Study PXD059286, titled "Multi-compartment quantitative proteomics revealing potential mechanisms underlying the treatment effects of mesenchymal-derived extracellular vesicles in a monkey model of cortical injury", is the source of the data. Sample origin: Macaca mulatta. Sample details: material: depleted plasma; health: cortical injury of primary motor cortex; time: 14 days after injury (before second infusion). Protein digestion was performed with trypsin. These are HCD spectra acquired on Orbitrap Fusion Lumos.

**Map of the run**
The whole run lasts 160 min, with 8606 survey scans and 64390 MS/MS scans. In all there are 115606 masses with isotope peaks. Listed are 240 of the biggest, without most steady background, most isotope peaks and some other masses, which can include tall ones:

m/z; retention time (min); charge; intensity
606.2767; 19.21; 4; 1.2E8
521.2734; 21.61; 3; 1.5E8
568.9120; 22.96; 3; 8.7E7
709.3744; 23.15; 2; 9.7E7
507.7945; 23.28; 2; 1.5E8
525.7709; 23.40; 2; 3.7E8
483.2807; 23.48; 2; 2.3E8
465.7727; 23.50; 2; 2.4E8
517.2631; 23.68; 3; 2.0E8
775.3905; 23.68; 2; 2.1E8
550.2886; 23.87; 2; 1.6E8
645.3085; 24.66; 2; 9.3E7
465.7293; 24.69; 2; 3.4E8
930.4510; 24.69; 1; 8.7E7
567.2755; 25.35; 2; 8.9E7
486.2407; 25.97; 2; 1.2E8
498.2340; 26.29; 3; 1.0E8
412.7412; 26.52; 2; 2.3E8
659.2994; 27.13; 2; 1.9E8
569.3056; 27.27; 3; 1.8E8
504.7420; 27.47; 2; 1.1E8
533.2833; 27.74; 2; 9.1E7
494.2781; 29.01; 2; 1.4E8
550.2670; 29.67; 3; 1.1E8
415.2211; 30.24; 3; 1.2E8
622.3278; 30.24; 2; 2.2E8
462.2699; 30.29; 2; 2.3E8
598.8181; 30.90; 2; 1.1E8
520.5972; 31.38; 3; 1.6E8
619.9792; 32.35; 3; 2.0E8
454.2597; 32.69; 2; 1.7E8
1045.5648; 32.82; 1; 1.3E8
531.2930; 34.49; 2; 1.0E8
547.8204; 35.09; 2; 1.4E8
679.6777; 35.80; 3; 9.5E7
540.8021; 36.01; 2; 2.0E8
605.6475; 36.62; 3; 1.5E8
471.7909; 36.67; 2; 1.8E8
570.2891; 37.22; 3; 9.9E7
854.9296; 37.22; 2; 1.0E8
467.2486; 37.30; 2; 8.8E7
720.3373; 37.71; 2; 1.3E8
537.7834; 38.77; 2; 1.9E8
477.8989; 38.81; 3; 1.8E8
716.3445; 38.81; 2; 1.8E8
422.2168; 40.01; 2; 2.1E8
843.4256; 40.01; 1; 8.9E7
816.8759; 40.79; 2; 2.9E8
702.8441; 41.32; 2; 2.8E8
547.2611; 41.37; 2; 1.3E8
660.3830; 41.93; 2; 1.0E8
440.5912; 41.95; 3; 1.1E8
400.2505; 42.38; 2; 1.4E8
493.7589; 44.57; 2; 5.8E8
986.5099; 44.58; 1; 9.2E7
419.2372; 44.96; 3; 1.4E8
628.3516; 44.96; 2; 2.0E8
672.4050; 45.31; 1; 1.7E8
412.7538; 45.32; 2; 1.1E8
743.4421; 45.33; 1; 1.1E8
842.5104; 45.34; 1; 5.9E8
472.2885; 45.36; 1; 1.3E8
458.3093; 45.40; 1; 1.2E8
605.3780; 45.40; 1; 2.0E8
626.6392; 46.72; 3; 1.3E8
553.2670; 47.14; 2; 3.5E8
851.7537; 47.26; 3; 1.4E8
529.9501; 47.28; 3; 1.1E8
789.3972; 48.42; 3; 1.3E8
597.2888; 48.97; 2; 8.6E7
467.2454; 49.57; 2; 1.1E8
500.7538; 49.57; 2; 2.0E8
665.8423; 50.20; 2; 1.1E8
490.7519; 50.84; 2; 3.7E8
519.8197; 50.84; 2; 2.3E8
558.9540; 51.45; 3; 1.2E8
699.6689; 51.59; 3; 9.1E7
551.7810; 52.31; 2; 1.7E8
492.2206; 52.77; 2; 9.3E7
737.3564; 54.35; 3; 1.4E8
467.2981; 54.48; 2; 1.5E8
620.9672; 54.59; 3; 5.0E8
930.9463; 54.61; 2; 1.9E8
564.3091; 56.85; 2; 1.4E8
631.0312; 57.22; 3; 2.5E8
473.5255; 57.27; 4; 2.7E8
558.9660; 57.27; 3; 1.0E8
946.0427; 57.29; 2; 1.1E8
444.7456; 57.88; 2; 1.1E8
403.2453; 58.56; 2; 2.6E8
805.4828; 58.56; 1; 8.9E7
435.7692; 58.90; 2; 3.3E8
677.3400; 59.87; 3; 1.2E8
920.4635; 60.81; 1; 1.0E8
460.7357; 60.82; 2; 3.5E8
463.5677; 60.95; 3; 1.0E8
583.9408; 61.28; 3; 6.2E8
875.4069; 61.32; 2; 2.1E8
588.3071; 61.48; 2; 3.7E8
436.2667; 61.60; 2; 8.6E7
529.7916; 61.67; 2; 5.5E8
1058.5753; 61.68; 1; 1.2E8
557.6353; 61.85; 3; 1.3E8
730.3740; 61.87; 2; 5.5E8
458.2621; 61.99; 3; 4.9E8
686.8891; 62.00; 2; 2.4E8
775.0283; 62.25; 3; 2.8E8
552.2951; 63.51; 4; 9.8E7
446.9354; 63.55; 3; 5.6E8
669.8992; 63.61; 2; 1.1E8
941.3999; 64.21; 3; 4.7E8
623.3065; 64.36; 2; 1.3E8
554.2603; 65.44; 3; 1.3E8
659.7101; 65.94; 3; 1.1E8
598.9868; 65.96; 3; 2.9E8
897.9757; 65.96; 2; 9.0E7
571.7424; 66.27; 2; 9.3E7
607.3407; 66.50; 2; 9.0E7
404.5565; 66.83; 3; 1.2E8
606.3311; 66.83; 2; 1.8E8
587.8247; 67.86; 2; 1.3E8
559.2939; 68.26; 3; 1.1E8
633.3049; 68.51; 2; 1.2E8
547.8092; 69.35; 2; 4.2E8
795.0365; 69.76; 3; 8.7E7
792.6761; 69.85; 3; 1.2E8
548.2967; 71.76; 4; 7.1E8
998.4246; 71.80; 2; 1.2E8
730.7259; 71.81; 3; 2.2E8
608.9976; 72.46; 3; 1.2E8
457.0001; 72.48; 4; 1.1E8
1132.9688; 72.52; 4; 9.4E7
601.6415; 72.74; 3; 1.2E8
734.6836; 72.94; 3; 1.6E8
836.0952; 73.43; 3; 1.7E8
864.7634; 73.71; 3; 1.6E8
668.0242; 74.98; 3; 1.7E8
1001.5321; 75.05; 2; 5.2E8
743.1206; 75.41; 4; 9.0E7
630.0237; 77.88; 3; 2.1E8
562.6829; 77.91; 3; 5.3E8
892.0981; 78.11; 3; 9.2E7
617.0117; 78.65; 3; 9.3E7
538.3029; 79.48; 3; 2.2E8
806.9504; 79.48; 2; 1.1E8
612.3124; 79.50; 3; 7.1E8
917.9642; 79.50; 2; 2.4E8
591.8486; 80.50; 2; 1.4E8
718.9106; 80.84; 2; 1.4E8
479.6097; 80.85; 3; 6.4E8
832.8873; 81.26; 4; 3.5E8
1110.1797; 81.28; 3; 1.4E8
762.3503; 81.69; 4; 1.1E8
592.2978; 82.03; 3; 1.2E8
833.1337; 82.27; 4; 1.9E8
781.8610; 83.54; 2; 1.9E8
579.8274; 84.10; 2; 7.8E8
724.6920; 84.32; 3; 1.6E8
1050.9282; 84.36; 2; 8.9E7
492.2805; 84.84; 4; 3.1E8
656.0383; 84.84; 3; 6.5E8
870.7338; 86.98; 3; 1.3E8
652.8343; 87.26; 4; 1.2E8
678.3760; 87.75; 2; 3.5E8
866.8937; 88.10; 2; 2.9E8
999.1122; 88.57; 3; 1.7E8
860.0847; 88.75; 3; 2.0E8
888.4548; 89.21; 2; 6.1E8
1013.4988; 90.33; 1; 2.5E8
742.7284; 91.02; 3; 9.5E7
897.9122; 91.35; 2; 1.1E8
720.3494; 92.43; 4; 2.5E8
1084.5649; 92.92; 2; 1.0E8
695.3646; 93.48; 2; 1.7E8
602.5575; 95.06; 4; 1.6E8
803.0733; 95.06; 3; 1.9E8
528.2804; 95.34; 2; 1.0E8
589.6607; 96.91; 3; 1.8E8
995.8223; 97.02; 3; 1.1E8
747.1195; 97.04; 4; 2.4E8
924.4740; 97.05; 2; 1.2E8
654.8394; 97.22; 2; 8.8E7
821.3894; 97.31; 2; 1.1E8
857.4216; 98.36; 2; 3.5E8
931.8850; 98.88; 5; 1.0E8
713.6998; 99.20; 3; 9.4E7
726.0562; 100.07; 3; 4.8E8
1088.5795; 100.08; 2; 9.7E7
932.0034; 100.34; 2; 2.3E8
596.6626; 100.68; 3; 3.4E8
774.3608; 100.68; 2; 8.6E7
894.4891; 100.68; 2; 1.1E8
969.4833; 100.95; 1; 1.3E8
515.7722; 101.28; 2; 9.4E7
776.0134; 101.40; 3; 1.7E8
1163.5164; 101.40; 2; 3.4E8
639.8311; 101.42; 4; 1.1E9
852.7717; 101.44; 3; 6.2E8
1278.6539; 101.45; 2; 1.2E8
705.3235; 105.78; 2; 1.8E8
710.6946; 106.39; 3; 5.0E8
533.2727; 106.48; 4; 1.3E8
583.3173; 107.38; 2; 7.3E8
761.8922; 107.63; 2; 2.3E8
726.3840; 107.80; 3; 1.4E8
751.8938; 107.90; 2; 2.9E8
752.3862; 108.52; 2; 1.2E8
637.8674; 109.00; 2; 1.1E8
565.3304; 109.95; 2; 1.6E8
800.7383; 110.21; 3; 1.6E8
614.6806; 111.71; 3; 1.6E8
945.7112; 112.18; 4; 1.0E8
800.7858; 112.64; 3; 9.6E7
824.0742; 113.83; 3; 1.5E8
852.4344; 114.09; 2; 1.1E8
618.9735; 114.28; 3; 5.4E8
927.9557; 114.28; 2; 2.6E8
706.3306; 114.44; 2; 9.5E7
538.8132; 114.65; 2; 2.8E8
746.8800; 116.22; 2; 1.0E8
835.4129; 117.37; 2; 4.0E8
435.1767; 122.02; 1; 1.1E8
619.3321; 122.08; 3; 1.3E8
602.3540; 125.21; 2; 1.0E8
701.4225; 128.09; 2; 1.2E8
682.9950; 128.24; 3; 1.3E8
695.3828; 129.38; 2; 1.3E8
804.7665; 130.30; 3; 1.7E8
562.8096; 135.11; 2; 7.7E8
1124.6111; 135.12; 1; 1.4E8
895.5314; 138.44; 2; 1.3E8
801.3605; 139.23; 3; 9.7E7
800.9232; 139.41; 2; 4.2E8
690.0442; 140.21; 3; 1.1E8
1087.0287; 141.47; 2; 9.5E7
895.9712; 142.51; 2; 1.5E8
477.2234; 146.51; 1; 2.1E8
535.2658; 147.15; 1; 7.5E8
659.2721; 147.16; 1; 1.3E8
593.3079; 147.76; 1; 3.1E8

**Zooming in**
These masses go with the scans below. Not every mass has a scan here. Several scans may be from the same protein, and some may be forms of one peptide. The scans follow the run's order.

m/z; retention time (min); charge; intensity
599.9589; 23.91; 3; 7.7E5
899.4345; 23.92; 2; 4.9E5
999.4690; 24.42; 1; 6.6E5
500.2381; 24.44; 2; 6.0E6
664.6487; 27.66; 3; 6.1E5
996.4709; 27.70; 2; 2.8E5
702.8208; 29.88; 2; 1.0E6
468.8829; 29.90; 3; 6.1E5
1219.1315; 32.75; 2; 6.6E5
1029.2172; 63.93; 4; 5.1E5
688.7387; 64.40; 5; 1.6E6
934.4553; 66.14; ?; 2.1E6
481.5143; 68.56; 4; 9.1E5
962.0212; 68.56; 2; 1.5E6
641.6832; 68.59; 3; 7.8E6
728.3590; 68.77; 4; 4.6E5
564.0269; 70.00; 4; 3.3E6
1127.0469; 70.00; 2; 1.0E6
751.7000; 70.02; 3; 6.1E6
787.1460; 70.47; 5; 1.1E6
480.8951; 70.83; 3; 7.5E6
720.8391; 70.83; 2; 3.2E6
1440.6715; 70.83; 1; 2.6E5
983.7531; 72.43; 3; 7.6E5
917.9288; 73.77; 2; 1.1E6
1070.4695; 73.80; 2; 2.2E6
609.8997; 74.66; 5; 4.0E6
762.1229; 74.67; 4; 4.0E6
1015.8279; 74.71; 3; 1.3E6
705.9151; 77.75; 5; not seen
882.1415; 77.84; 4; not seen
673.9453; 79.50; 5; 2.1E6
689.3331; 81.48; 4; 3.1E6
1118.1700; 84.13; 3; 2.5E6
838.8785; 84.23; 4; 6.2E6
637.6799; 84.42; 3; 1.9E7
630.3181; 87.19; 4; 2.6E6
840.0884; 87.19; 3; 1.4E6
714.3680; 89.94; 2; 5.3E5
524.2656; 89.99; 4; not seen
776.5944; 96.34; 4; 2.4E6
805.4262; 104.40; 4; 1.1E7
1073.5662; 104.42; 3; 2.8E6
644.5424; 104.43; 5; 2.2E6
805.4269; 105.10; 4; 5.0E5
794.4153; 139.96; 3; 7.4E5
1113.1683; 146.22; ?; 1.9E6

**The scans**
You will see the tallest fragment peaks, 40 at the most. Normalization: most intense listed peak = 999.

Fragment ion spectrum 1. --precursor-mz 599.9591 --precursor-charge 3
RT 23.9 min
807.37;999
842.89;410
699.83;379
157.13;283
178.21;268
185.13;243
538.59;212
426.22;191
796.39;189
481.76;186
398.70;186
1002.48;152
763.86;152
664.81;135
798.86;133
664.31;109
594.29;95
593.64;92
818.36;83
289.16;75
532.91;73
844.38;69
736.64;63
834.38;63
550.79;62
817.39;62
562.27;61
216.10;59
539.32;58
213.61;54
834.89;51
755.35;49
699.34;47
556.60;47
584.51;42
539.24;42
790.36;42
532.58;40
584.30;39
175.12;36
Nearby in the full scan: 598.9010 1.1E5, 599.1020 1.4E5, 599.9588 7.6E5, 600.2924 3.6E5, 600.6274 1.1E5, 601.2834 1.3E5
Labelled peaks: 175.12: y1; 289.16: y3; 426.22: y4; 213.61: y4^2; 699.34: y6; 796.39: y7; 398.70: y7^2; 664.31: y11^2; 699.83: y12^2; 763.86: y13^2; 807.37: y14^2; 538.59: y14^3; 842.89: y15^2; 562.27: y15^3; 185.13: b2; 1002.48: b9; 798.86: y14-NH3^2; 834.38: y15-NH3^2; 157.13: a2; 216.10: int(SQ); 664.81: y11^2 13C
Top candidate: LASQAC[Carbamidomethyl]RTNPC[Carbamidomethyl]LHGGR (prob. 99%)

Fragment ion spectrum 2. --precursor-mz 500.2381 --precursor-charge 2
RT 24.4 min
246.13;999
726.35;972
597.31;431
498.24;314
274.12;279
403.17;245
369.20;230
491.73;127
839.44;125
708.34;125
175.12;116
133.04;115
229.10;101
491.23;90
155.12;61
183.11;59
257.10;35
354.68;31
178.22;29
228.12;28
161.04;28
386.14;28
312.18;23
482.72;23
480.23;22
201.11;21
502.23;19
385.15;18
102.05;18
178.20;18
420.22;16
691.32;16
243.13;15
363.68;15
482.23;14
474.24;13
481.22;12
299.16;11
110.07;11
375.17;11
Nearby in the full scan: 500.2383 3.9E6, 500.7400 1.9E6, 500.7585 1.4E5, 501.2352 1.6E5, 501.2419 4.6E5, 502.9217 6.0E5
Labelled peaks: 175.12: y1; 312.18: y2; 369.20: y3; 498.24: y4; 597.31: y5; 299.16: y5^2; 726.35: y6; 363.68: y6^2; 839.44: y7; 420.22: y7^2; 274.12: b2; 403.17: b3; 502.23: b4; 480.23: y4-H2O; 708.34: y6-H2O; 354.68: y6-H2O^2; 385.15: b3-H2O; 133.04: a1; 246.13: a2; 375.17: a3; 474.24: a4; 491.23: parent-H2O^2; 491.73: parent-NH3^2; 243.13: int(LE); 102.05: immonium E; 110.07: immonium H
Top candidate: C[Carbamidomethyl]LEVEGHR (prob. 99%)

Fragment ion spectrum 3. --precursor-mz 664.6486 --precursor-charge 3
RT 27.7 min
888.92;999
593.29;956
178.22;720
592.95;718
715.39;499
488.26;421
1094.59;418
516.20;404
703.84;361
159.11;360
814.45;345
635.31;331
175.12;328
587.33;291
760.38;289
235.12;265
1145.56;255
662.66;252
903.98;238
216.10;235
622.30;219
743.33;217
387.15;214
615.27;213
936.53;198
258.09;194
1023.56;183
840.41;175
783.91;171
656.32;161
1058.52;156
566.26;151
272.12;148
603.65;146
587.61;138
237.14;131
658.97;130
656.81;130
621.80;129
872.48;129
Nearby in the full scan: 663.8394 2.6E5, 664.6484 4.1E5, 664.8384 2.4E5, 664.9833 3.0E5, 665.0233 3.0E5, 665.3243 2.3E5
Labelled peaks: 175.12: y1; 635.31: y11^2; 703.84: y12^2; 760.38: y13^2; 888.92: y15^2; 592.95: y15^3; 216.10: b2; 658.97: parent-NH3^3; 593.29: y15^3 13C
Top candidate: TNPC[Carbamidomethyl]LHGGRC[Carbamidomethyl]LEVEGHR (prob. 90%)

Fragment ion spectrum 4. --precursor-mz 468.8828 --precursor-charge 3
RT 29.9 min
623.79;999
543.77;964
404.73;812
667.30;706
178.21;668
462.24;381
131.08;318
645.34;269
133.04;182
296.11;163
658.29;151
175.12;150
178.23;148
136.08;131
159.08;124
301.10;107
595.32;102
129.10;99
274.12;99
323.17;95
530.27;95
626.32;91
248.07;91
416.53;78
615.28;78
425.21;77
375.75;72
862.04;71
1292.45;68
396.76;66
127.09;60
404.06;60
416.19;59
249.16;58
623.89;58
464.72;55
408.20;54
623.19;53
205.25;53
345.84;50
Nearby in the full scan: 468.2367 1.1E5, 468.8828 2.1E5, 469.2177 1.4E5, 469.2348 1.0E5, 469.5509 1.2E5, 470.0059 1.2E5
Labelled peaks: 175.12: y1; 425.21: y3; 595.32: y5; 404.73: y7^2; 462.24: y8^2; 543.77: y9^2; 623.79: y10^2; 416.19: y10^3; 667.30: y11^2; 159.08: b2; 615.28: y10-NH3^2; 658.29: y11-H2O^2; 301.10: b3-H2O; 131.08: a2; 248.07: int(SC[Carbamidomethyl]); 133.04: immonium C(cam); 136.08: immonium Y; 416.53: y10^3 13C
Top candidate: ASC[Carbamidomethyl]YDGRGLSYR (prob. 99%)

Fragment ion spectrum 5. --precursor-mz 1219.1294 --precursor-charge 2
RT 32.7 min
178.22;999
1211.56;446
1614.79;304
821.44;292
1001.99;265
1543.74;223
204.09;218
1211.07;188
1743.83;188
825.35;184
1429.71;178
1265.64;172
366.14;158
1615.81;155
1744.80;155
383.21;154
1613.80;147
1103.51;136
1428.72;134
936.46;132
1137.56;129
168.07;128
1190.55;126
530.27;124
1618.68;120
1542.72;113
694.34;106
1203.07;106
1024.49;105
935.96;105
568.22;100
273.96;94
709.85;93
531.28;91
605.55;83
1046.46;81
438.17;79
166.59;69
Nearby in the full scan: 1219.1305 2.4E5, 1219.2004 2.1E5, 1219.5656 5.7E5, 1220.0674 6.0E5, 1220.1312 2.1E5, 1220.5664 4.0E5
Labelled peaks: no assignments
Top candidate: unidentified

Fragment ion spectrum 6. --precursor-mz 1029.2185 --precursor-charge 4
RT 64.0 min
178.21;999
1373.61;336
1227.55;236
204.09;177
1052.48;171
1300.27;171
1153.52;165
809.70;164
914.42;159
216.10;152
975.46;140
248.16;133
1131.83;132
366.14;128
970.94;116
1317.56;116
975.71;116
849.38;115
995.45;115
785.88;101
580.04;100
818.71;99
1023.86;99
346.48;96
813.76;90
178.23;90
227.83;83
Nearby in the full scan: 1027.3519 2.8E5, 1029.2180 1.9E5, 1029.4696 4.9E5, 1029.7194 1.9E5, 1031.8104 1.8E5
Labelled peaks: 248.16: y2; 995.45: y8; 1052.48: y9; 1153.52: y10; 1373.61: y12; 216.10: b2; 975.46: b9-H2O
Top candidate: TNPC[Carbamidomethyl]LHGGRC[Carbamidomethyl]LEVEGHRLC[Carbamidomethyl]HC[Carbamidomethyl]PVGYTGPFC[Carbamidomethyl]DLDTK as its M+1 isotope (prob. 60%)

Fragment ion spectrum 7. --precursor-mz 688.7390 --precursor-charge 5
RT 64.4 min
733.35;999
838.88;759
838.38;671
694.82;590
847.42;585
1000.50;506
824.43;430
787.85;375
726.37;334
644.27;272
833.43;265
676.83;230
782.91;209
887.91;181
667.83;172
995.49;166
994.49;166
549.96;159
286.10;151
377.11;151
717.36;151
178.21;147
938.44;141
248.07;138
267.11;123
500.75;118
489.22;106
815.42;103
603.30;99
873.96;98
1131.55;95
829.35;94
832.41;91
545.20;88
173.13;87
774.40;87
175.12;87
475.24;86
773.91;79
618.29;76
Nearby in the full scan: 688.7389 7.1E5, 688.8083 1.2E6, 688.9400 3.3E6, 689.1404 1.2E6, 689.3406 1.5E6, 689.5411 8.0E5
Labelled peaks: 175.12: y1; 475.24: y3; 603.30: y4; 847.42: y6; 994.49: y7; 1131.55: y8; 694.82: y10^2; 787.85: y12^2; 838.38: y13^2; 887.91: y14^2; 938.44: y15^2; 267.11: b2; 676.83: b11^2; 726.37: b12^2; 782.91: b13^2; 833.43: b14^2; 733.35: y5-NH3; 618.29: b10-H2O^2; 667.83: b11-H2O^2; 717.36: b12-H2O^2; 773.91: b13-H2O^2; 774.40: b13-NH3^2; 824.43: b14-H2O^2; 873.96: b15-H2O^2; 838.88: y13^2 13C; 995.49: y7 13C
Top candidate: EHKYKAEEHTVVLTVTGEPC[Carbamidomethyl]HFPFQYHR (prob. 99%)

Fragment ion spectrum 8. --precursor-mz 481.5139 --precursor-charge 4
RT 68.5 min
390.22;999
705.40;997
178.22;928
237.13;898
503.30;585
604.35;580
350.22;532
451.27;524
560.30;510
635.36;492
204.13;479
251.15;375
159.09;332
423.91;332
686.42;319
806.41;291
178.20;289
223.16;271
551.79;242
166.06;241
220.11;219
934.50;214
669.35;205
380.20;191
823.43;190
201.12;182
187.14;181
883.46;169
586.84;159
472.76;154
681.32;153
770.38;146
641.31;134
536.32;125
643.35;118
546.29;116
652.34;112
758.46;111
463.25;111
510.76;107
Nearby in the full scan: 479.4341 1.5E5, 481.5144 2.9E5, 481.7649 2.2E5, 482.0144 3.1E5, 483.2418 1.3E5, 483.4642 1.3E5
Labelled peaks: 204.13: y2; 390.22: y3; 503.30: y4; 604.35: y5; 705.40: y6; 237.13: b2; 350.22: b3; 451.27: b4; 806.41: b7; 934.50: b8; 560.30: b10^2; 551.79: b10-NH3^2; 201.12: int(VT); 223.16: int(HL-CO); 251.15: int(HL); 159.09: immonium W
Top candidate: VHLTPEEKNAVTTLWGK (prob. 99%)

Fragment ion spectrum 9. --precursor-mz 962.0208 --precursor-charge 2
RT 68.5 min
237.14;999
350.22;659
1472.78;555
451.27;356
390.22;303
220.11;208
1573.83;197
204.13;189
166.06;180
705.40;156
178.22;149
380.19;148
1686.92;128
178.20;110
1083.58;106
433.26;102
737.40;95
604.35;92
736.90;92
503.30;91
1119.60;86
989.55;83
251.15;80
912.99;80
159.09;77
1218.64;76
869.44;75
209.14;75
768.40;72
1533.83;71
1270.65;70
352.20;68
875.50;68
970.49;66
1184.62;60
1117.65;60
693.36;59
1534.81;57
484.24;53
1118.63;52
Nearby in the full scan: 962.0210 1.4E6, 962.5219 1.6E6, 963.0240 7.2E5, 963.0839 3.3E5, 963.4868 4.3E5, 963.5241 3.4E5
The same neutral mass as scan 8, at another charge and at about the same time. The peaks in common include that scan's b2, b3, b4, y2, y3, y4, y5 and y6.
Labelled peaks: 204.13: y2; 390.22: y3; 503.30: y4; 604.35: y5; 705.40: y6; 875.50: y8; 989.55: y9; 1117.65: y10; 1472.78: y13; 736.90: y13^2; 1573.83: y14; 1686.92: y15; 237.14: b2; 350.22: b3; 451.27: b4; 1119.60: b10; 1218.64: b11; 1533.83: b14; 433.26: b4-H2O; 209.14: a2; 251.15: int(HL); 352.20: int(HLT); 484.24: int(PEEK); 159.09: immonium W; 737.40: y13^2 13C
Top candidate: VHLTPEEKNAVTTLWGK (prob. 99%)

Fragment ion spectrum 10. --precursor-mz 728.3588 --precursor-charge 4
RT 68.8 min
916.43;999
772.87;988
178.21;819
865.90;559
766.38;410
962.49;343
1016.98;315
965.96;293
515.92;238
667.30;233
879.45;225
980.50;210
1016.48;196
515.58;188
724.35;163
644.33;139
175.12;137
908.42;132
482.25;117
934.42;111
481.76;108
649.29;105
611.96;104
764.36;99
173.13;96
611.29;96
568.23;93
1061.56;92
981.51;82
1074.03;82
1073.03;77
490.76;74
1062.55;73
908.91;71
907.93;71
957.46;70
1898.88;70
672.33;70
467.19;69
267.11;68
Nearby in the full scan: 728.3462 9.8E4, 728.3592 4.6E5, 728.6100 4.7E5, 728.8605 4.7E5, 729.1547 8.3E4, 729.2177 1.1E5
Labelled peaks: 175.12: y1; 644.33: y9^2; 724.35: y10^2; 772.87: y11^2; 515.58: y11^3; 865.90: y13^2; 916.43: y14^2; 611.29: y14^3; 965.96: y15^2; 1016.48: y16^2; 1073.03: y17^2; 467.19: b4; 568.23: b5; 667.30: b6; 766.38: b7; 879.45: b8; 980.50: b9; 490.76: b9^2; 764.36: y11-NH3^2; 907.93: y14-NH3^2; 957.46: y15-NH3^2; 649.29: b6-H2O; 962.49: b9-H2O; 481.76: b9-H2O^2; 1061.56: b10-H2O; 267.11: int(EH); 482.25: b9-H2O^2 13C; 515.92: y11^3 13C; 908.42: y14-NH3^2 13C; 1016.98: y16^2 13C
Top candidate: AEEHTVVLTVTGEPC[Carbamidomethyl]HFPFQYHRR (prob. 99%)

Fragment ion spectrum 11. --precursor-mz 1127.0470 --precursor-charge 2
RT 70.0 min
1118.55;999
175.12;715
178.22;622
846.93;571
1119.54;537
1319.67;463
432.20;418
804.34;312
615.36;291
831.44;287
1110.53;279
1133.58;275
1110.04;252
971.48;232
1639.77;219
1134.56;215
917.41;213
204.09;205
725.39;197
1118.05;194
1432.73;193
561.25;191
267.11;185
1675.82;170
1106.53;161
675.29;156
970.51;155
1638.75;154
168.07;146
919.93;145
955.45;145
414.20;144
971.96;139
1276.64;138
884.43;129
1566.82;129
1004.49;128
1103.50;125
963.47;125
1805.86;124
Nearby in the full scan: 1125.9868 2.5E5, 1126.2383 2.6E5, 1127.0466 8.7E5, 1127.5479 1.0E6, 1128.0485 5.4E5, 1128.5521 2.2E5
Labelled peaks: 175.12: y1; 615.36: y6; 831.44: y8; 725.39: y12^2; 846.93: y14^2; 432.20: b3; 561.25: b4; 675.29: b5; 804.34: b6; 917.41: b7; 1103.50: b8; 1638.75: b12; 1004.49: b16^2; 970.51: y9-NH3; 1133.58: y10-NH3; 1319.67: y11-NH3; 1432.73: y12-NH3; 1675.82: y14-NH3; 971.48: y16-NH3^2; 414.20: b3-H2O; 1118.05: parent-H2O^2; 1118.55: parent-NH3^2; 267.11: int(HE)
Top candidate: FFHENEIWYRSEQAAVAR (prob. 99%)

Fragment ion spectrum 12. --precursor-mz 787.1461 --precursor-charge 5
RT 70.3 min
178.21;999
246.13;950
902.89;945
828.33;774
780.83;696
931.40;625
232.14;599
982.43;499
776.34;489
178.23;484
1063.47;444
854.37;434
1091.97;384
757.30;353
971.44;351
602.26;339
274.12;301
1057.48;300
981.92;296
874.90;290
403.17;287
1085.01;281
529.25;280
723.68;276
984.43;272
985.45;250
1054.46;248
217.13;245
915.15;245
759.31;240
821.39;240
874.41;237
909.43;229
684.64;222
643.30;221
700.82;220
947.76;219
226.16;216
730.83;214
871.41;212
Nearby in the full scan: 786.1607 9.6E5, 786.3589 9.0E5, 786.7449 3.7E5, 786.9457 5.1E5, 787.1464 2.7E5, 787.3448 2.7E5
Labelled peaks: 232.14: y2; 757.30: y6; 828.33: y7; 1057.48: y9; 529.25: y9^2; 643.30: y11^2; 700.82: y12^2; 780.83: y13^2; 854.37: y14^2; 931.40: y16^2; 981.92: y17^2; 1091.97: y19^2; 274.12: b2; 403.17: b3; 776.34: b12^2; 874.41: b14^2; 902.89: b15^2; 602.26: b15^3; 984.43: b16^2; 1063.47: b18^2; 1054.46: b18-H2O^2; 246.13: a2; 874.90: b14^2 13C; 982.43: y17^2 13C
Top candidate: C[Carbamidomethyl]LEVEGHRLC[Carbamidomethyl]HC[Carbamidomethyl]PVGYTGPFC[Carbamidomethyl]DLDTKASC[Carbamidomethyl]YDGR as its M+2 isotope (prob. 99%)

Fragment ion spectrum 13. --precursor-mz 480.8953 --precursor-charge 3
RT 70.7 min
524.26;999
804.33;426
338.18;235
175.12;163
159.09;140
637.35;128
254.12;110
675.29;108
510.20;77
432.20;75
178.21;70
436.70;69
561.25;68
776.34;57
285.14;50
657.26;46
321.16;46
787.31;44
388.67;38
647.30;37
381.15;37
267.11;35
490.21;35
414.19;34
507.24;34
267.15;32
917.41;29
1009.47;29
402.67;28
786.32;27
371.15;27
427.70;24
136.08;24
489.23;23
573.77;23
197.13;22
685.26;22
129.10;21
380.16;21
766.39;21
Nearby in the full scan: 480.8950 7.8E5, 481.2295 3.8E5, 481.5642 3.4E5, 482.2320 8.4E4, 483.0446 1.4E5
Compared with scan 11, the neutral mass is about 812.42 Da lighter. Shared peaks include scan 11's b3, b4, b5, b6, b7 and y1.
Labelled peaks: 175.12: y1; 338.18: y2; 524.26: y3; 637.35: y4; 766.39: y5; 1009.47: y7; 573.77: y8^2; 647.30: y9^2; 432.20: b3; 561.25: b4; 675.29: b5; 804.33: b6; 402.67: b6^2; 917.41: b7; 321.16: y2-NH3; 507.24: y3-NH3; 254.12: y3-NH3^2; 786.32: b6-H2O; 787.31: b6-NH3; 267.15: a2; 776.34: a6; 267.11: int(HE); 285.14: int(FH); 381.15: int(HEN); 510.20: int(HENE); 136.08: immonium Y; 159.09: immonium W
Top candidate: FFHENEIWYR (prob. 99%)

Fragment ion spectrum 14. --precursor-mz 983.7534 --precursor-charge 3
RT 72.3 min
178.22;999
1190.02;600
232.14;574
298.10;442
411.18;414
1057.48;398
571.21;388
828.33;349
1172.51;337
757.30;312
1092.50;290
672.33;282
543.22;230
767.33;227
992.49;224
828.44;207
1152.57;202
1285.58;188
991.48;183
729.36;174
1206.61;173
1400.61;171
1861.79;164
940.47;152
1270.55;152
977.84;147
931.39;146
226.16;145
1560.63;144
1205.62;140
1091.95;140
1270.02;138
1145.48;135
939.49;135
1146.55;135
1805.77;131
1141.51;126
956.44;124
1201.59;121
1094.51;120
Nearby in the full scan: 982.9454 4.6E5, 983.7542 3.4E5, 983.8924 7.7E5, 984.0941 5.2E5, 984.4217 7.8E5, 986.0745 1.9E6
Labelled peaks: 232.14: y2; 757.30: y6; 828.33: y7; 956.44: y8; 1057.48: y9; 1172.51: y10; 1285.58: y11; 1400.61: y12; 1560.63: y13; 1861.79: y16; 931.39: y16^2; 1091.95: y19^2; 1141.51: y20^2; 1190.02: y21^2; 1270.02: y22^2; 411.18: b3; 571.21: b4; 767.33: b6; 1145.48: b10; 543.22: a4; 298.10: int(C[Carbamidomethyl]H)
Top candidate: LC[Carbamidomethyl]HC[Carbamidomethyl]PVGYTGPFC[Carbamidomethyl]DLDTKASC[Carbamidomethyl]YDGR (prob. 99%)

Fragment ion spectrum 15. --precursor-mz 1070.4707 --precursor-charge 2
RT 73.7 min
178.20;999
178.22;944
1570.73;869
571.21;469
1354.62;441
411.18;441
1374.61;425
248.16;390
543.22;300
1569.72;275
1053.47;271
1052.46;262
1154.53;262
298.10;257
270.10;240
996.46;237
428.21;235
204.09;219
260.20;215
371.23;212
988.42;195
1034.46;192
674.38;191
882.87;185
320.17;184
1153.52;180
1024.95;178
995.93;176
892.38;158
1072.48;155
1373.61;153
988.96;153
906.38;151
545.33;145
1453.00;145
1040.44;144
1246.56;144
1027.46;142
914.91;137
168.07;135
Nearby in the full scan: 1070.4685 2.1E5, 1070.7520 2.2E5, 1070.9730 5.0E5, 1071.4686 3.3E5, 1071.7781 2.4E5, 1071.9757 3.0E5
Compared with scan 14, the neutral mass is about 809.31 Da lighter. Recurring here: that scan's b3 and b4. Moved by the same mass: scan 14's y9 to 248.16 (y2 here), y16 to 1052.46 (y9 here).
Labelled peaks: 248.16: y2; 1052.46: y9; 1153.52: y10; 1373.61: y12; 1569.72: y14; 411.18: b3; 571.21: b4; 1034.46: y9-H2O; 988.42: b17-H2O^2; 543.22: a4; 1053.47: y9 13C
Top candidate: LC[Carbamidomethyl]HC[Carbamidomethyl]PVGYTGPFC[Carbamidomethyl]DLDTK (prob. 90%)

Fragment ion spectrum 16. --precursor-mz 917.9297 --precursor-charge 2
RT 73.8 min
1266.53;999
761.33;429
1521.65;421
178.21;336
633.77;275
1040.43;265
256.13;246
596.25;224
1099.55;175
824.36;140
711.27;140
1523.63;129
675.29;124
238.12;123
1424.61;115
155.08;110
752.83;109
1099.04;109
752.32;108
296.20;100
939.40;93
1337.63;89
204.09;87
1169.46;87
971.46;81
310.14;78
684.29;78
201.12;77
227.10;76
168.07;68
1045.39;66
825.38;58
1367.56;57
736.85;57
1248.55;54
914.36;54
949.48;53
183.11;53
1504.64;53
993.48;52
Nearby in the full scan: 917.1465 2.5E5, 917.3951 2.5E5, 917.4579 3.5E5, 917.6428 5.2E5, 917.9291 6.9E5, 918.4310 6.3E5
Labelled peaks: 596.25: y5; 711.27: y6; 824.36: y7; 1040.43: y9; 1266.53: y11; 633.77: y11^2; 684.29: y12^2; 1424.61: y13; 1521.65: y14; 761.33: y14^2; 201.12: b2; 675.29: y12-H2O^2; 1504.64: y14-NH3; 752.32: y14-H2O^2; 183.11: b2-H2O; 296.20: b3-H2O; 155.08: int(PG); 227.10: int(PE); 238.12: int(PGT-H2O); 256.13: int(PGT)
Top candidate: ISIPGTPETDIDSSC[Carbamidomethyl]SR (prob. 99%)

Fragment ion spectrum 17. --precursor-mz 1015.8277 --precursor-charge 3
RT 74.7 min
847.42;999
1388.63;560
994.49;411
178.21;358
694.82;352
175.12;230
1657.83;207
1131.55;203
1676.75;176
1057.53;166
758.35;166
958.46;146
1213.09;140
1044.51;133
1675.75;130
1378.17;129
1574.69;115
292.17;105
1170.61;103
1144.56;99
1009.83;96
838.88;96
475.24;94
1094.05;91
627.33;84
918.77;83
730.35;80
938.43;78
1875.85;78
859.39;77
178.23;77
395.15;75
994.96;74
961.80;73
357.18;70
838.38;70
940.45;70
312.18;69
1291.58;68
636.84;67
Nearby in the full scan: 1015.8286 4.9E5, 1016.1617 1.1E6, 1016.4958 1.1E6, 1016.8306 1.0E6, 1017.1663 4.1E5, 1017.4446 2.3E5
Against scan 7, this peptide measures about 394.20 Da lighter. Recurring here: that scan's y1, y3, y6, y7, y8, y10^2, y13^2 and y15^2.
Labelled peaks: 175.12: y1; 312.18: y2; 475.24: y3; 847.42: y6; 994.49: y7; 1131.55: y8; 1291.58: y9; 1388.63: y10; 694.82: y10^2; 1574.69: y12; 1675.75: y13; 838.38: y13^2; 1875.85: y15; 938.43: y15^2; 994.96: y16^2; 1044.51: y17^2; 1094.05: y18^2; 1144.56: y19^2; 1213.09: y20^2; 918.77: y23^3; 292.17: b2; 758.35: b6; 859.39: b7; 958.46: b8; 1057.53: b9; 1170.61: b10; 1657.83: b15; 940.45: b8-H2O; 627.33: b11-H2O^2; 730.35: a6; 1009.83: parent-H2O^3; 395.15: int(PC[Carbamidomethyl]H); 838.88: y13^2 13C; 1676.75: y13 13C
Top candidate: YKAEEHTVVLTVTGEPC[Carbamidomethyl]HFPFQYHR (prob. 99%)

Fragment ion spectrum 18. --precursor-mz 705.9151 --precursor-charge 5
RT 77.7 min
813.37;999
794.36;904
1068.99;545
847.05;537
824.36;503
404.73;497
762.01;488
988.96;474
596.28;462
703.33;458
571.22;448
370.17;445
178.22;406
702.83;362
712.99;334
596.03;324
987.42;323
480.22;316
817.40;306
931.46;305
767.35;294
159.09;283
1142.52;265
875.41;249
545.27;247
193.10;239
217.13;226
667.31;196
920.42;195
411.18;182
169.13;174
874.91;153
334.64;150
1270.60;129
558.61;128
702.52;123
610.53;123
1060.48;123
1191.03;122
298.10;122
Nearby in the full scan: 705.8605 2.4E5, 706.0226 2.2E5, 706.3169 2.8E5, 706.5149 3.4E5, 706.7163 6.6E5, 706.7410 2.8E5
Against scan 14, the neutral mass is about 576.30 Da heavier. Recurring here: scan 14's b3, b4 and b6.
Labelled peaks: 404.73: y7^2; 667.31: y11^2; 702.83: y12^2; 817.40: y14^2; 545.27: y14^3; 874.91: y15^2; 931.46: y16^2; 988.96: y17^2; 1068.99: y18^2; 712.99: y18^3; 1142.52: y19^2; 762.01: y19^3; 1191.03: y20^2; 794.36: y20^3; 813.37: y21^3; 847.05: y22^3; 920.42: y24^3; 411.18: b3; 571.22: b4; 334.64: b5^2; 767.35: b6; 824.36: b7; 987.42: b8; 1060.48: y18-NH3^2; 702.52: parent-NH3^5; 298.10: int(C[Carbamidomethyl]H); 703.33: y12^2 13C; 875.41: y15^2 13C
Top candidate: LC[Carbamidomethyl]HC[Carbamidomethyl]PVGYTGPFC[Carbamidomethyl]DLDTKASC[Carbamidomethyl]YDGRGLSYR (prob. 99%)

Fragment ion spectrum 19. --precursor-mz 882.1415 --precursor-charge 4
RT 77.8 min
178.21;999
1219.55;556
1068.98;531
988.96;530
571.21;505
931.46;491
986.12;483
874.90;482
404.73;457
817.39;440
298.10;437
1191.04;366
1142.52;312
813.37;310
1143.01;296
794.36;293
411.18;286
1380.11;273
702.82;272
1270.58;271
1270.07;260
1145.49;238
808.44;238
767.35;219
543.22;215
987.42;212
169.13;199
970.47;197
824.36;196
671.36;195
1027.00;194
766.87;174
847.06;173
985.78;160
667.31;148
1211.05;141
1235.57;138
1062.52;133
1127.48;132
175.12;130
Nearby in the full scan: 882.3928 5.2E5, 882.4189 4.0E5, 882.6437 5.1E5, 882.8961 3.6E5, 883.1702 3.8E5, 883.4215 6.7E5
Same neutral mass as scan 18, at another charge and at about the same time. Recurring here: that scan's y16^2, y17^2, y18^2, y19^2, y20^2, y20^3, y21^3 and y22^3.
Labelled peaks: 175.12: y1; 808.44: y7; 404.73: y7^2; 667.31: y11^2; 702.82: y12^2; 766.87: y13^2; 817.39: y14^2; 874.90: y15^2; 931.46: y16^2; 988.96: y17^2; 1068.98: y18^2; 1142.52: y19^2; 1191.04: y20^2; 794.36: y20^3; 1219.55: y21^2; 813.37: y21^3; 1270.07: y22^2; 847.06: y22^3; 1380.11: y24^2; 985.78: y26^3; 411.18: b3; 571.21: b4; 824.36: b7; 987.42: b8; 1145.49: b10; 1211.05: y21-NH3^2; 1127.48: b10-H2O; 543.22: a4; 298.10: int(C[Carbamidomethyl]H); 986.12: y26^3 13C
Top candidate: LC[Carbamidomethyl]HC[Carbamidomethyl]PVGYTGPFC[Carbamidomethyl]DLDTKASC[Carbamidomethyl]YDGRGLSYR (prob. 99%)

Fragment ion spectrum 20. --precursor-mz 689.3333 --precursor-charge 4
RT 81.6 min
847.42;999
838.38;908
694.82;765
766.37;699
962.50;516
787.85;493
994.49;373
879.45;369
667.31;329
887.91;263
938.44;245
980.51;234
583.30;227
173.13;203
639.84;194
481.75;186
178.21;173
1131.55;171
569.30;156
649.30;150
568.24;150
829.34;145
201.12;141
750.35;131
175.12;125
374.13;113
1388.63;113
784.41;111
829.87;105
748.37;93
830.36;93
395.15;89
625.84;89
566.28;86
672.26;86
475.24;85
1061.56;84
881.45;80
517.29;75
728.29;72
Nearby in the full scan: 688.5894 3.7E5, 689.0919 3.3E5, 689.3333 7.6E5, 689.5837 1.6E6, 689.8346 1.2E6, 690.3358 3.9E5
Against scan 10, the neutral mass is about 156.10 Da lighter. Recurring here: that scan's b5, b6, b7, b8, b9 and y1. Shifted by that mass, divided by the ion's charge: scan 10's y9^2 to 566.28 (y8^2 here), y11^2 to 694.82 (y10^2 here), y13^2 to 787.85 (y12^2 here), y14^2 to 838.38 (y13^2 here), y15^2 to 887.91 (y14^2 here).
Labelled peaks: 175.12: y1; 475.24: y3; 847.42: y6; 994.49: y7; 1131.55: y8; 566.28: y8^2; 1388.63: y10; 694.82: y10^2; 787.85: y12^2; 838.38: y13^2; 887.91: y14^2; 938.44: y15^2; 568.24: b5; 667.31: b6; 766.37: b7; 879.45: b8; 980.51: b9; 649.30: b6-H2O; 748.37: b7-H2O; 962.50: b9-H2O; 481.75: b9-H2O^2; 1061.56: b10-H2O; 173.13: int(TV-CO); 201.12: int(TV); 395.15: int(PC[Carbamidomethyl]H)
Top candidate: AEEHTVVLTVTGEPC[Carbamidomethyl]HFPFQYHR (prob. 99%)

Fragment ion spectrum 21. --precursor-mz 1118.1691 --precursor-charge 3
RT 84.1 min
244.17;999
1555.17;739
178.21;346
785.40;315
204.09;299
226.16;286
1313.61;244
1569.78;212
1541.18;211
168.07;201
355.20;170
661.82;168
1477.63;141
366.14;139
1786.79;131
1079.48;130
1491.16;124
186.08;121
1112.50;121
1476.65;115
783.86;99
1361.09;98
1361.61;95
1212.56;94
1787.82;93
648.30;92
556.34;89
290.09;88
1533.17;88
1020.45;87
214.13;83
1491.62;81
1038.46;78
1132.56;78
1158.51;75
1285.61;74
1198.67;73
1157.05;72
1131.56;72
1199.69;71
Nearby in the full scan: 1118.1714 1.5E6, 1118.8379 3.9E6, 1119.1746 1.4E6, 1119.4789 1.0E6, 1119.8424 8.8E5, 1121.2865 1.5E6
Labelled peaks: 244.17: y2; 1038.46: y8; 661.82: y10^2; 783.86: y12^2; 1020.45: y16^2; 214.13: b2; 1212.56: b11; 1313.61: b12; 1786.79: b16; 1361.09: b23^2; 1555.17: b26^2; 226.16: y2-H2O; 355.20: y3-H2O; 648.30: b12-H2O^2; 1285.61: a12; 1112.50: parent-NH3^3
Top candidate: GRPGPQTWC[Carbamidomethyl]ATTPNFDEDQRWGYC[Carbamidomethyl]VEPK (prob. 90%)

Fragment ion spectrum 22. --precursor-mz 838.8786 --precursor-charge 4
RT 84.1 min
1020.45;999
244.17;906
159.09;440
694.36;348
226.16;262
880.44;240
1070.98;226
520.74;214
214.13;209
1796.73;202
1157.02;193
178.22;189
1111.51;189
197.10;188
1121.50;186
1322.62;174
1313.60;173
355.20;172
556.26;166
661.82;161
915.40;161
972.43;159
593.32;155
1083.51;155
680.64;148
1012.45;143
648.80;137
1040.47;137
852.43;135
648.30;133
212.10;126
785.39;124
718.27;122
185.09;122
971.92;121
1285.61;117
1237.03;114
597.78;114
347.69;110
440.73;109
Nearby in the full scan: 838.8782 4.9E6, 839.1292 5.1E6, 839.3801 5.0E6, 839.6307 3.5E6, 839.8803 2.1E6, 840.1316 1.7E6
The same neutral mass as scan 21, at another charge and at about the same time. Shared peaks include scan 21's b2, b12, y2, y10^2 and y16^2.
Labelled peaks: 244.17: y2; 1322.62: y10; 661.82: y10^2; 971.92: y15^2; 1020.45: y16^2; 680.64: y16^3; 1070.98: y17^2; 1121.50: y18^2; 1157.02: y19^2; 1237.03: y20^2; 214.13: b2; 593.32: b6; 694.36: b7; 347.69: b7^2; 880.44: b8; 440.73: b8^2; 1040.47: b9; 520.74: b9^2; 1111.51: b10; 556.26: b10^2; 1313.60: b12; 226.16: y2-H2O; 355.20: y3-H2O; 197.10: b2-NH3; 597.78: b11-H2O^2; 648.30: b12-H2O^2; 1083.51: a10; 1285.61: a12; 212.10: int(PN); 718.27: int(PNFDED); 159.09: immonium W; 648.80: b12-H2O^2 13C; 972.43: y15^2 13C
Top candidate: GRPGPQTWC[Carbamidomethyl]ATTPNFDEDQRWGYC[Carbamidomethyl]VEPK (prob. 90%)

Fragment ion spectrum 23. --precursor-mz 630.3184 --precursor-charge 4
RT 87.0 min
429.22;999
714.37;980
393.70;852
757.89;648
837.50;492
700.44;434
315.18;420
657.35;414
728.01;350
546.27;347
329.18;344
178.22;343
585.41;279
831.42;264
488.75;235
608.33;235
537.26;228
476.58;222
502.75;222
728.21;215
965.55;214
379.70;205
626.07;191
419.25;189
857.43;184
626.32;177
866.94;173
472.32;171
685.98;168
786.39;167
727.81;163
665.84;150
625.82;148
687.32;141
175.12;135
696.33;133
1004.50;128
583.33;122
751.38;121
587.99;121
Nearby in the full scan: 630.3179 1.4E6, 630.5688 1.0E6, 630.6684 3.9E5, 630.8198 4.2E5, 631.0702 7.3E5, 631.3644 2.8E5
Labelled peaks: 175.12: y1; 472.32: y4; 585.41: y5; 700.44: y6; 837.50: y7; 419.25: y7^2; 965.55: y8; 608.33: y10^2; 665.84: y11^2; 714.37: y12^2; 476.58: y12^3; 757.89: y13^2; 831.42: y14^2; 866.94: y15^2; 657.35: b5; 329.18: b5^2; 786.39: b6; 393.70: b6^2; 857.43: b7; 429.22: b7^2; 1004.50: b8; 502.75: b8^2; 546.27: b9^2; 537.26: b9-H2O^2; 625.82: parent-H2O^4; 626.07: parent-H2O^4 13C; 626.32: parent-H2O^4 13C2
Top candidate: SYRLHEAFSPDSYQHDLALLR (prob. 99%)

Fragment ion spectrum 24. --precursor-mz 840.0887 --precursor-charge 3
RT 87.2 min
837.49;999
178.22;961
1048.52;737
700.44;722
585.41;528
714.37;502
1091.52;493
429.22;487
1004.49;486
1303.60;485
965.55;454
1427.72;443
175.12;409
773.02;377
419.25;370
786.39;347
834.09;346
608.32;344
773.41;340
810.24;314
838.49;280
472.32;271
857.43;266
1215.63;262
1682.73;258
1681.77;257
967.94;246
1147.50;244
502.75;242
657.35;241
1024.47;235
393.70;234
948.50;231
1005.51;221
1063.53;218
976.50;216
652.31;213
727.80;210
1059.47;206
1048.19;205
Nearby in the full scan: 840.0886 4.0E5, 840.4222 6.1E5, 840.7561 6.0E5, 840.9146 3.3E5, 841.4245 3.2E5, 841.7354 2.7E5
The same neutral mass as scan 23, in a different charge state and at about the same time. Recurring here: scan 23's y4, y5, y6, y7, y7^2, y8, y10^2 and y12^2.
Labelled peaks: 175.12: y1; 472.32: y4; 585.41: y5; 700.44: y6; 837.49: y7; 419.25: y7^2; 965.55: y8; 608.32: y10^2; 1427.72: y12; 714.37: y12^2; 657.35: b5; 786.39: b6; 393.70: b6^2; 857.43: b7; 429.22: b7^2; 1004.49: b8; 502.75: b8^2; 1091.52: b9; 1303.60: b11; 652.31: b11^2; 1681.77: b14; 976.50: a8; 1063.53: a9; 834.09: parent-H2O^3
Top candidate: SYRLHEAFSPDSYQHDLALLR (prob. 99%)

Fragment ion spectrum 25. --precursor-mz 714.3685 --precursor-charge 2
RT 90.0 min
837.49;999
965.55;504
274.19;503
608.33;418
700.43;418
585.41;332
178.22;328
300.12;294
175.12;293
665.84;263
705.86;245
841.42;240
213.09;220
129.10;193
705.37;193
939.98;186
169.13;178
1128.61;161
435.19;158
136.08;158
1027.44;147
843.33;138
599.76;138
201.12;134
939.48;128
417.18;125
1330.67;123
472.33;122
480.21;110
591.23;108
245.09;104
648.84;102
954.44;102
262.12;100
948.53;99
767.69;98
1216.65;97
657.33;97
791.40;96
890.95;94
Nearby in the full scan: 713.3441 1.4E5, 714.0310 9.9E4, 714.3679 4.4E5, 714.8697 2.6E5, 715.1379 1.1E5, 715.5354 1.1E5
Relative to scan 24, the neutral mass is about 1090.52 Da lighter. The peaks in common include scan 24's y1, y4, y5, y6, y7, y8 and y10^2. Moved by the same mass: scan 24's b11 to 213.09 (b2 here).
Labelled peaks: 175.12: y1; 472.33: y4; 585.41: y5; 700.43: y6; 837.49: y7; 965.55: y8; 1128.61: y9; 608.33: y10^2; 1330.67: y11; 665.84: y11^2; 213.09: b2; 300.12: b3; 843.33: b7; 1027.44: b9; 948.53: y8-NH3; 657.33: y11-NH3^2; 705.37: parent-H2O^2; 705.86: parent-NH3^2; 136.08: immonium Y
Top candidate: PDSYQHDLALLR (prob. 99%)

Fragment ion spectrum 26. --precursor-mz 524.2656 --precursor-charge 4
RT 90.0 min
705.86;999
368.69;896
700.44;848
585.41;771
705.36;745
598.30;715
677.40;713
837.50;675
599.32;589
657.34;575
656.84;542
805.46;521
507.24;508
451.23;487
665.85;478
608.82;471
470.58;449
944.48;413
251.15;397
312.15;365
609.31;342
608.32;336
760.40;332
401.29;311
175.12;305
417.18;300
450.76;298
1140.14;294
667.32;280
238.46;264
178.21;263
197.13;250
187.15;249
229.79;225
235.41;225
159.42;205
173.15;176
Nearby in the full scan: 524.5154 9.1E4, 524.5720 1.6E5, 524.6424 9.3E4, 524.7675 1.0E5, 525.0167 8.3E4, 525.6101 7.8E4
Labelled peaks: no assignments
Top candidate: unassigned

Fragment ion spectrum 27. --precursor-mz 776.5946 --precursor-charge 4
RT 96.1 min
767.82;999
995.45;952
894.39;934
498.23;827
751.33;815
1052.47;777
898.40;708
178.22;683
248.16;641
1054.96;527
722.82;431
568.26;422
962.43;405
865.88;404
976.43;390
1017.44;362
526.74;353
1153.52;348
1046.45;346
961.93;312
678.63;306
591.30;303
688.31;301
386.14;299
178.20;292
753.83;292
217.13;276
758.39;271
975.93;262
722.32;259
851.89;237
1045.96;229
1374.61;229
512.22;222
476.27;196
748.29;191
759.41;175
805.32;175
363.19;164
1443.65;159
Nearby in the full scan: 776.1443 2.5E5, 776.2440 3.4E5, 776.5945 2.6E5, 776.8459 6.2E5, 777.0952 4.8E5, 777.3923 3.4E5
Against scan 15, this peptide measures about 963.42 Da heavier. Recurring here: that scan's y2, y9 and y10. Shifted by that mass: that scan's b3 to 1374.61 (b11 here).
Labelled peaks: 248.16: y2; 363.19: y3; 476.27: y4; 591.30: y5; 751.33: y6; 898.40: y7; 995.45: y8; 498.23: y8^2; 1052.47: y9; 526.74: y9^2; 1153.52: y10; 386.14: b3; 1374.61: b11; 767.82: b12^2; 512.22: b12^3; 865.88: b14^2; 894.39: b15^2; 975.93: b16^2; 1054.96: b18^2; 568.26: y10-H2O^2; 1017.44: b17-H2O^2; 1045.96: b18-H2O^2; 1046.45: b18-NH3^2; 748.29: int(PFC[Carbamidomethyl]DLD); 976.43: b16^2 13C
Top candidate: C[Pyro-carbamidomethyl]LEVEGHRLC[Carbamidomethyl]HC[Carbamidomethyl]PVGYTGPFC[Carbamidomethyl]DLDTK (prob. 70%)

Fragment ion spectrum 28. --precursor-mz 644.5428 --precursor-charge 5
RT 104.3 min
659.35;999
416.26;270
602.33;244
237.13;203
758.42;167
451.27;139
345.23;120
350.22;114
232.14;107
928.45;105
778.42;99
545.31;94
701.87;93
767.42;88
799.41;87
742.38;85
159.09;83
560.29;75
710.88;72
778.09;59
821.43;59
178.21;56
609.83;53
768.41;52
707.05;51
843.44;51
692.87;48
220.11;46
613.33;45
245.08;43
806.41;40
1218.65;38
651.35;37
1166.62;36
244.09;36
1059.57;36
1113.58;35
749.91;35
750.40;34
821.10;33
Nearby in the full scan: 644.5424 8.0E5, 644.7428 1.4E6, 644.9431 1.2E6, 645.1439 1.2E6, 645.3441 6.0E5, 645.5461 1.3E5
Against scan 9, this peptide measures about 1295.65 Da heavier. Recurring here: that scan's b2, b3, b4 and b11.
Labelled peaks: 232.14: y2; 345.23: y3; 416.26: y4; 545.31: y5; 602.33: y6; 659.35: y7; 758.42: y8; 750.40: y15^2; 843.44: y16^2; 237.13: b2; 350.22: b3; 451.27: b4; 806.41: b7; 560.29: b10^2; 1218.65: b11; 609.83: b11^2; 710.88: b13^2; 767.42: b14^2; 1059.57: b19^2; 1166.62: b21^2; 778.09: b21^3; 821.10: b22^3; 651.35: b12-H2O^2; 701.87: b13-H2O^2; 778.42: a7; 244.09: int(GGE); 245.08: int(DE); 159.09: immonium W; 821.43: b22^3 13C
Top candidate: VHLTPEEKNAVTTLWGKVNVDEVGGEALGR (prob. 99%)

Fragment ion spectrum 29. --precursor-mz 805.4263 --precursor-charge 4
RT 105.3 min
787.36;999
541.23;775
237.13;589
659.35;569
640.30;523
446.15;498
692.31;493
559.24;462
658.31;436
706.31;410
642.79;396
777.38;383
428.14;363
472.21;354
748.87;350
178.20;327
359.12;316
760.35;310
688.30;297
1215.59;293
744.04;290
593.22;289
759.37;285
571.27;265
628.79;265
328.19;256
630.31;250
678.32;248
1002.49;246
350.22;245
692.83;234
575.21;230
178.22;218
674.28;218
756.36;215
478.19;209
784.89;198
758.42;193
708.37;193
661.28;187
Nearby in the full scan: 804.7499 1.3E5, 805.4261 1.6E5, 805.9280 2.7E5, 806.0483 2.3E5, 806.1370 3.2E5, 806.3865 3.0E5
Same neutral mass as scan 28, in a different charge state. Recurring here: that scan's b2, b3, y7 and y8.
Labelled peaks: 659.35: y7; 758.42: y8; 1002.49: y10; 1215.59: y12; 237.13: b2; 350.22: b3
Top candidate: VHLTPEEKNAVTTLWGKVNVDEVGGEALGR (prob. 60%)

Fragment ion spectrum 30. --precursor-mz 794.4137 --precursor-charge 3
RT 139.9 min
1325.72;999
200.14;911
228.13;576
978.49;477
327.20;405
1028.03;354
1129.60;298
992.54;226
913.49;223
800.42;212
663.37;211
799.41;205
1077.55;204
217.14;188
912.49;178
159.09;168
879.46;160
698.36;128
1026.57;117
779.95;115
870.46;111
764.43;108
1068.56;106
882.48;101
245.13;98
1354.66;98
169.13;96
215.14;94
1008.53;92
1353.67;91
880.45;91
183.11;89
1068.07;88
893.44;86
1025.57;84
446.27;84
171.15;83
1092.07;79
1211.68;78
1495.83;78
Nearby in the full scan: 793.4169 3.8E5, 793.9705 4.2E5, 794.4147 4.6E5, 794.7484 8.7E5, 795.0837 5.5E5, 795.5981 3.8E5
Labelled peaks: 1325.72: y11; 663.37: y11^2; 1495.83: y13; 978.49: y17^2; 1028.03: y18^2; 1077.55: y19^2; 228.13: b2; 327.20: b3; 1068.56: y19-H2O^2; 200.14: a2
Top candidate: NIVVGC[Carbamidomethyl]ENGLLVHLDESIFRP (prob. 40%)

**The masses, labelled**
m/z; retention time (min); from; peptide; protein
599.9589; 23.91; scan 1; LASQAC[Carbamidomethyl]RTNPC[Carbamidomethyl]LHGGR; F12
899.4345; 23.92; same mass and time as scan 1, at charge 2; LASQAC[Carbamidomethyl]RTNPC[Carbamidomethyl]LHGGR; F12
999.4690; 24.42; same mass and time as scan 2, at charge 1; C[Carbamidomethyl]LEVEGHR; F12
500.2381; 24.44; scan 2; C[Carbamidomethyl]LEVEGHR; F12
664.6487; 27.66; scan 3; TNPC[Carbamidomethyl]LHGGRC[Carbamidomethyl]LEVEGHR; F12
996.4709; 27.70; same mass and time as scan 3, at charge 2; TNPC[Carbamidomethyl]LHGGRC[Carbamidomethyl]LEVEGHR; F12
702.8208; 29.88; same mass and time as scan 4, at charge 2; ASC[Carbamidomethyl]YDGRGLSYR; F12
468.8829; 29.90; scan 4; ASC[Carbamidomethyl]YDGRGLSYR; F12
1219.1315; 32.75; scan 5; not assigned; -
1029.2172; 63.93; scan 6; TNPC[Carbamidomethyl]LHGGRC[Carbamidomethyl]LEVEGHRLC[Carbamidomethyl]HC[Carbamidomethyl]PVGYTGPFC[Carbamidomethyl]DLDTK as its M+1 isotope (uncertain); F12, if the peptide is right
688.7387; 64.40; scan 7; EHKYKAEEHTVVLTVTGEPC[Carbamidomethyl]HFPFQYHR; F12
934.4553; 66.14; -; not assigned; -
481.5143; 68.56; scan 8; VHLTPEEKNAVTTLWGK; HBB (or a close relative)
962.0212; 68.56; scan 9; VHLTPEEKNAVTTLWGK; HBB (or a close relative)
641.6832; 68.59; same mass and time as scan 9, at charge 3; VHLTPEEKNAVTTLWGK; HBB (or a close relative)
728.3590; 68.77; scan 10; AEEHTVVLTVTGEPC[Carbamidomethyl]HFPFQYHRR; F12
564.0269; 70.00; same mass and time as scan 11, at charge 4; FFHENEIWYRSEQAAVAR; F12
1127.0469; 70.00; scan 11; FFHENEIWYRSEQAAVAR; F12
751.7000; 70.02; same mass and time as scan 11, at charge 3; FFHENEIWYRSEQAAVAR; F12
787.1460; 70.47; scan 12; C[Carbamidomethyl]LEVEGHRLC[Carbamidomethyl]HC[Carbamidomethyl]PVGYTGPFC[Carbamidomethyl]DLDTKASC[Carbamidomethyl]YDGR as its M+2 isotope; F12
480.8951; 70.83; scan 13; FFHENEIWYR; F12
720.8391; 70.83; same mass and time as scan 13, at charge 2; FFHENEIWYR; F12
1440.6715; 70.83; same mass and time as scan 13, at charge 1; FFHENEIWYR; F12
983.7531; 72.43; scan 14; LC[Carbamidomethyl]HC[Carbamidomethyl]PVGYTGPFC[Carbamidomethyl]DLDTKASC[Carbamidomethyl]YDGR; F12
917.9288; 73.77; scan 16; ISIPGTPETDIDSSC[Carbamidomethyl]SR; ADGRF5
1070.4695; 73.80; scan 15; LC[Carbamidomethyl]HC[Carbamidomethyl]PVGYTGPFC[Carbamidomethyl]DLDTK; F12
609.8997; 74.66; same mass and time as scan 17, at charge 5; YKAEEHTVVLTVTGEPC[Carbamidomethyl]HFPFQYHR; F12
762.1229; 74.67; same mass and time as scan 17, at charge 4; YKAEEHTVVLTVTGEPC[Carbamidomethyl]HFPFQYHR; F12
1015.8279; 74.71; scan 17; YKAEEHTVVLTVTGEPC[Carbamidomethyl]HFPFQYHR; F12
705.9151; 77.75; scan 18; LC[Carbamidomethyl]HC[Carbamidomethyl]PVGYTGPFC[Carbamidomethyl]DLDTKASC[Carbamidomethyl]YDGRGLSYR; F12
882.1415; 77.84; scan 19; LC[Carbamidomethyl]HC[Carbamidomethyl]PVGYTGPFC[Carbamidomethyl]DLDTKASC[Carbamidomethyl]YDGRGLSYR; F12
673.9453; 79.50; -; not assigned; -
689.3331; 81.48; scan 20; AEEHTVVLTVTGEPC[Carbamidomethyl]HFPFQYHR; F12
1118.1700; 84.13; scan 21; GRPGPQTWC[Carbamidomethyl]ATTPNFDEDQRWGYC[Carbamidomethyl]VEPK; F12
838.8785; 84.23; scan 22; GRPGPQTWC[Carbamidomethyl]ATTPNFDEDQRWGYC[Carbamidomethyl]VEPK; F12
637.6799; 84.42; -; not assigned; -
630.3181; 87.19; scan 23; SYRLHEAFSPDSYQHDLALLR; F12
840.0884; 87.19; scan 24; SYRLHEAFSPDSYQHDLALLR; F12
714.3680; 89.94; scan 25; PDSYQHDLALLR; F12
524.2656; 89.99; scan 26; not assigned; -
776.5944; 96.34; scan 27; C[Pyro-carbamidomethyl]LEVEGHRLC[Carbamidomethyl]HC[Carbamidomethyl]PVGYTGPFC[Carbamidomethyl]DLDTK (uncertain); F12, if the peptide is right
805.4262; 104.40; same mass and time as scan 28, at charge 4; VHLTPEEKNAVTTLWGKVNVDEVGGEALGR; HBB (or a close relative)
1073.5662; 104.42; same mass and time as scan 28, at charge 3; VHLTPEEKNAVTTLWGKVNVDEVGGEALGR; HBB (or a close relative)
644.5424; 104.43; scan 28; VHLTPEEKNAVTTLWGKVNVDEVGGEALGR; HBB (or a close relative)
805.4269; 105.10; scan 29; VHLTPEEKNAVTTLWGKVNVDEVGGEALGR (uncertain); HBB (or a close relative), if the peptide is right
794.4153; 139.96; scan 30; NIVVGC[Carbamidomethyl]ENGLLVHLDESIFRP (only a guess); -
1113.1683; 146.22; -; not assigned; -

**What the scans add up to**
- Scans 1, 2, 3, 4, 7, 10, 11, 12, 13, 14, 15, 17, 18, 19, 20, 21, 22, 23, 24 and 25: 17 peptides of Coagulation factor XII (F12, F7FY72). These scans cover residues 28-56, 65-92, 143-160, 173-226 and 446-466 of its 615 residues. Scans 6 and 27 may belong here too.
- Scans 8, 9 and 28: 2 peptides of Hemoglobin subunit beta (HBB, P02026). These scans cover residues 1-30 of its 146 residues. Scan 29 may belong here too.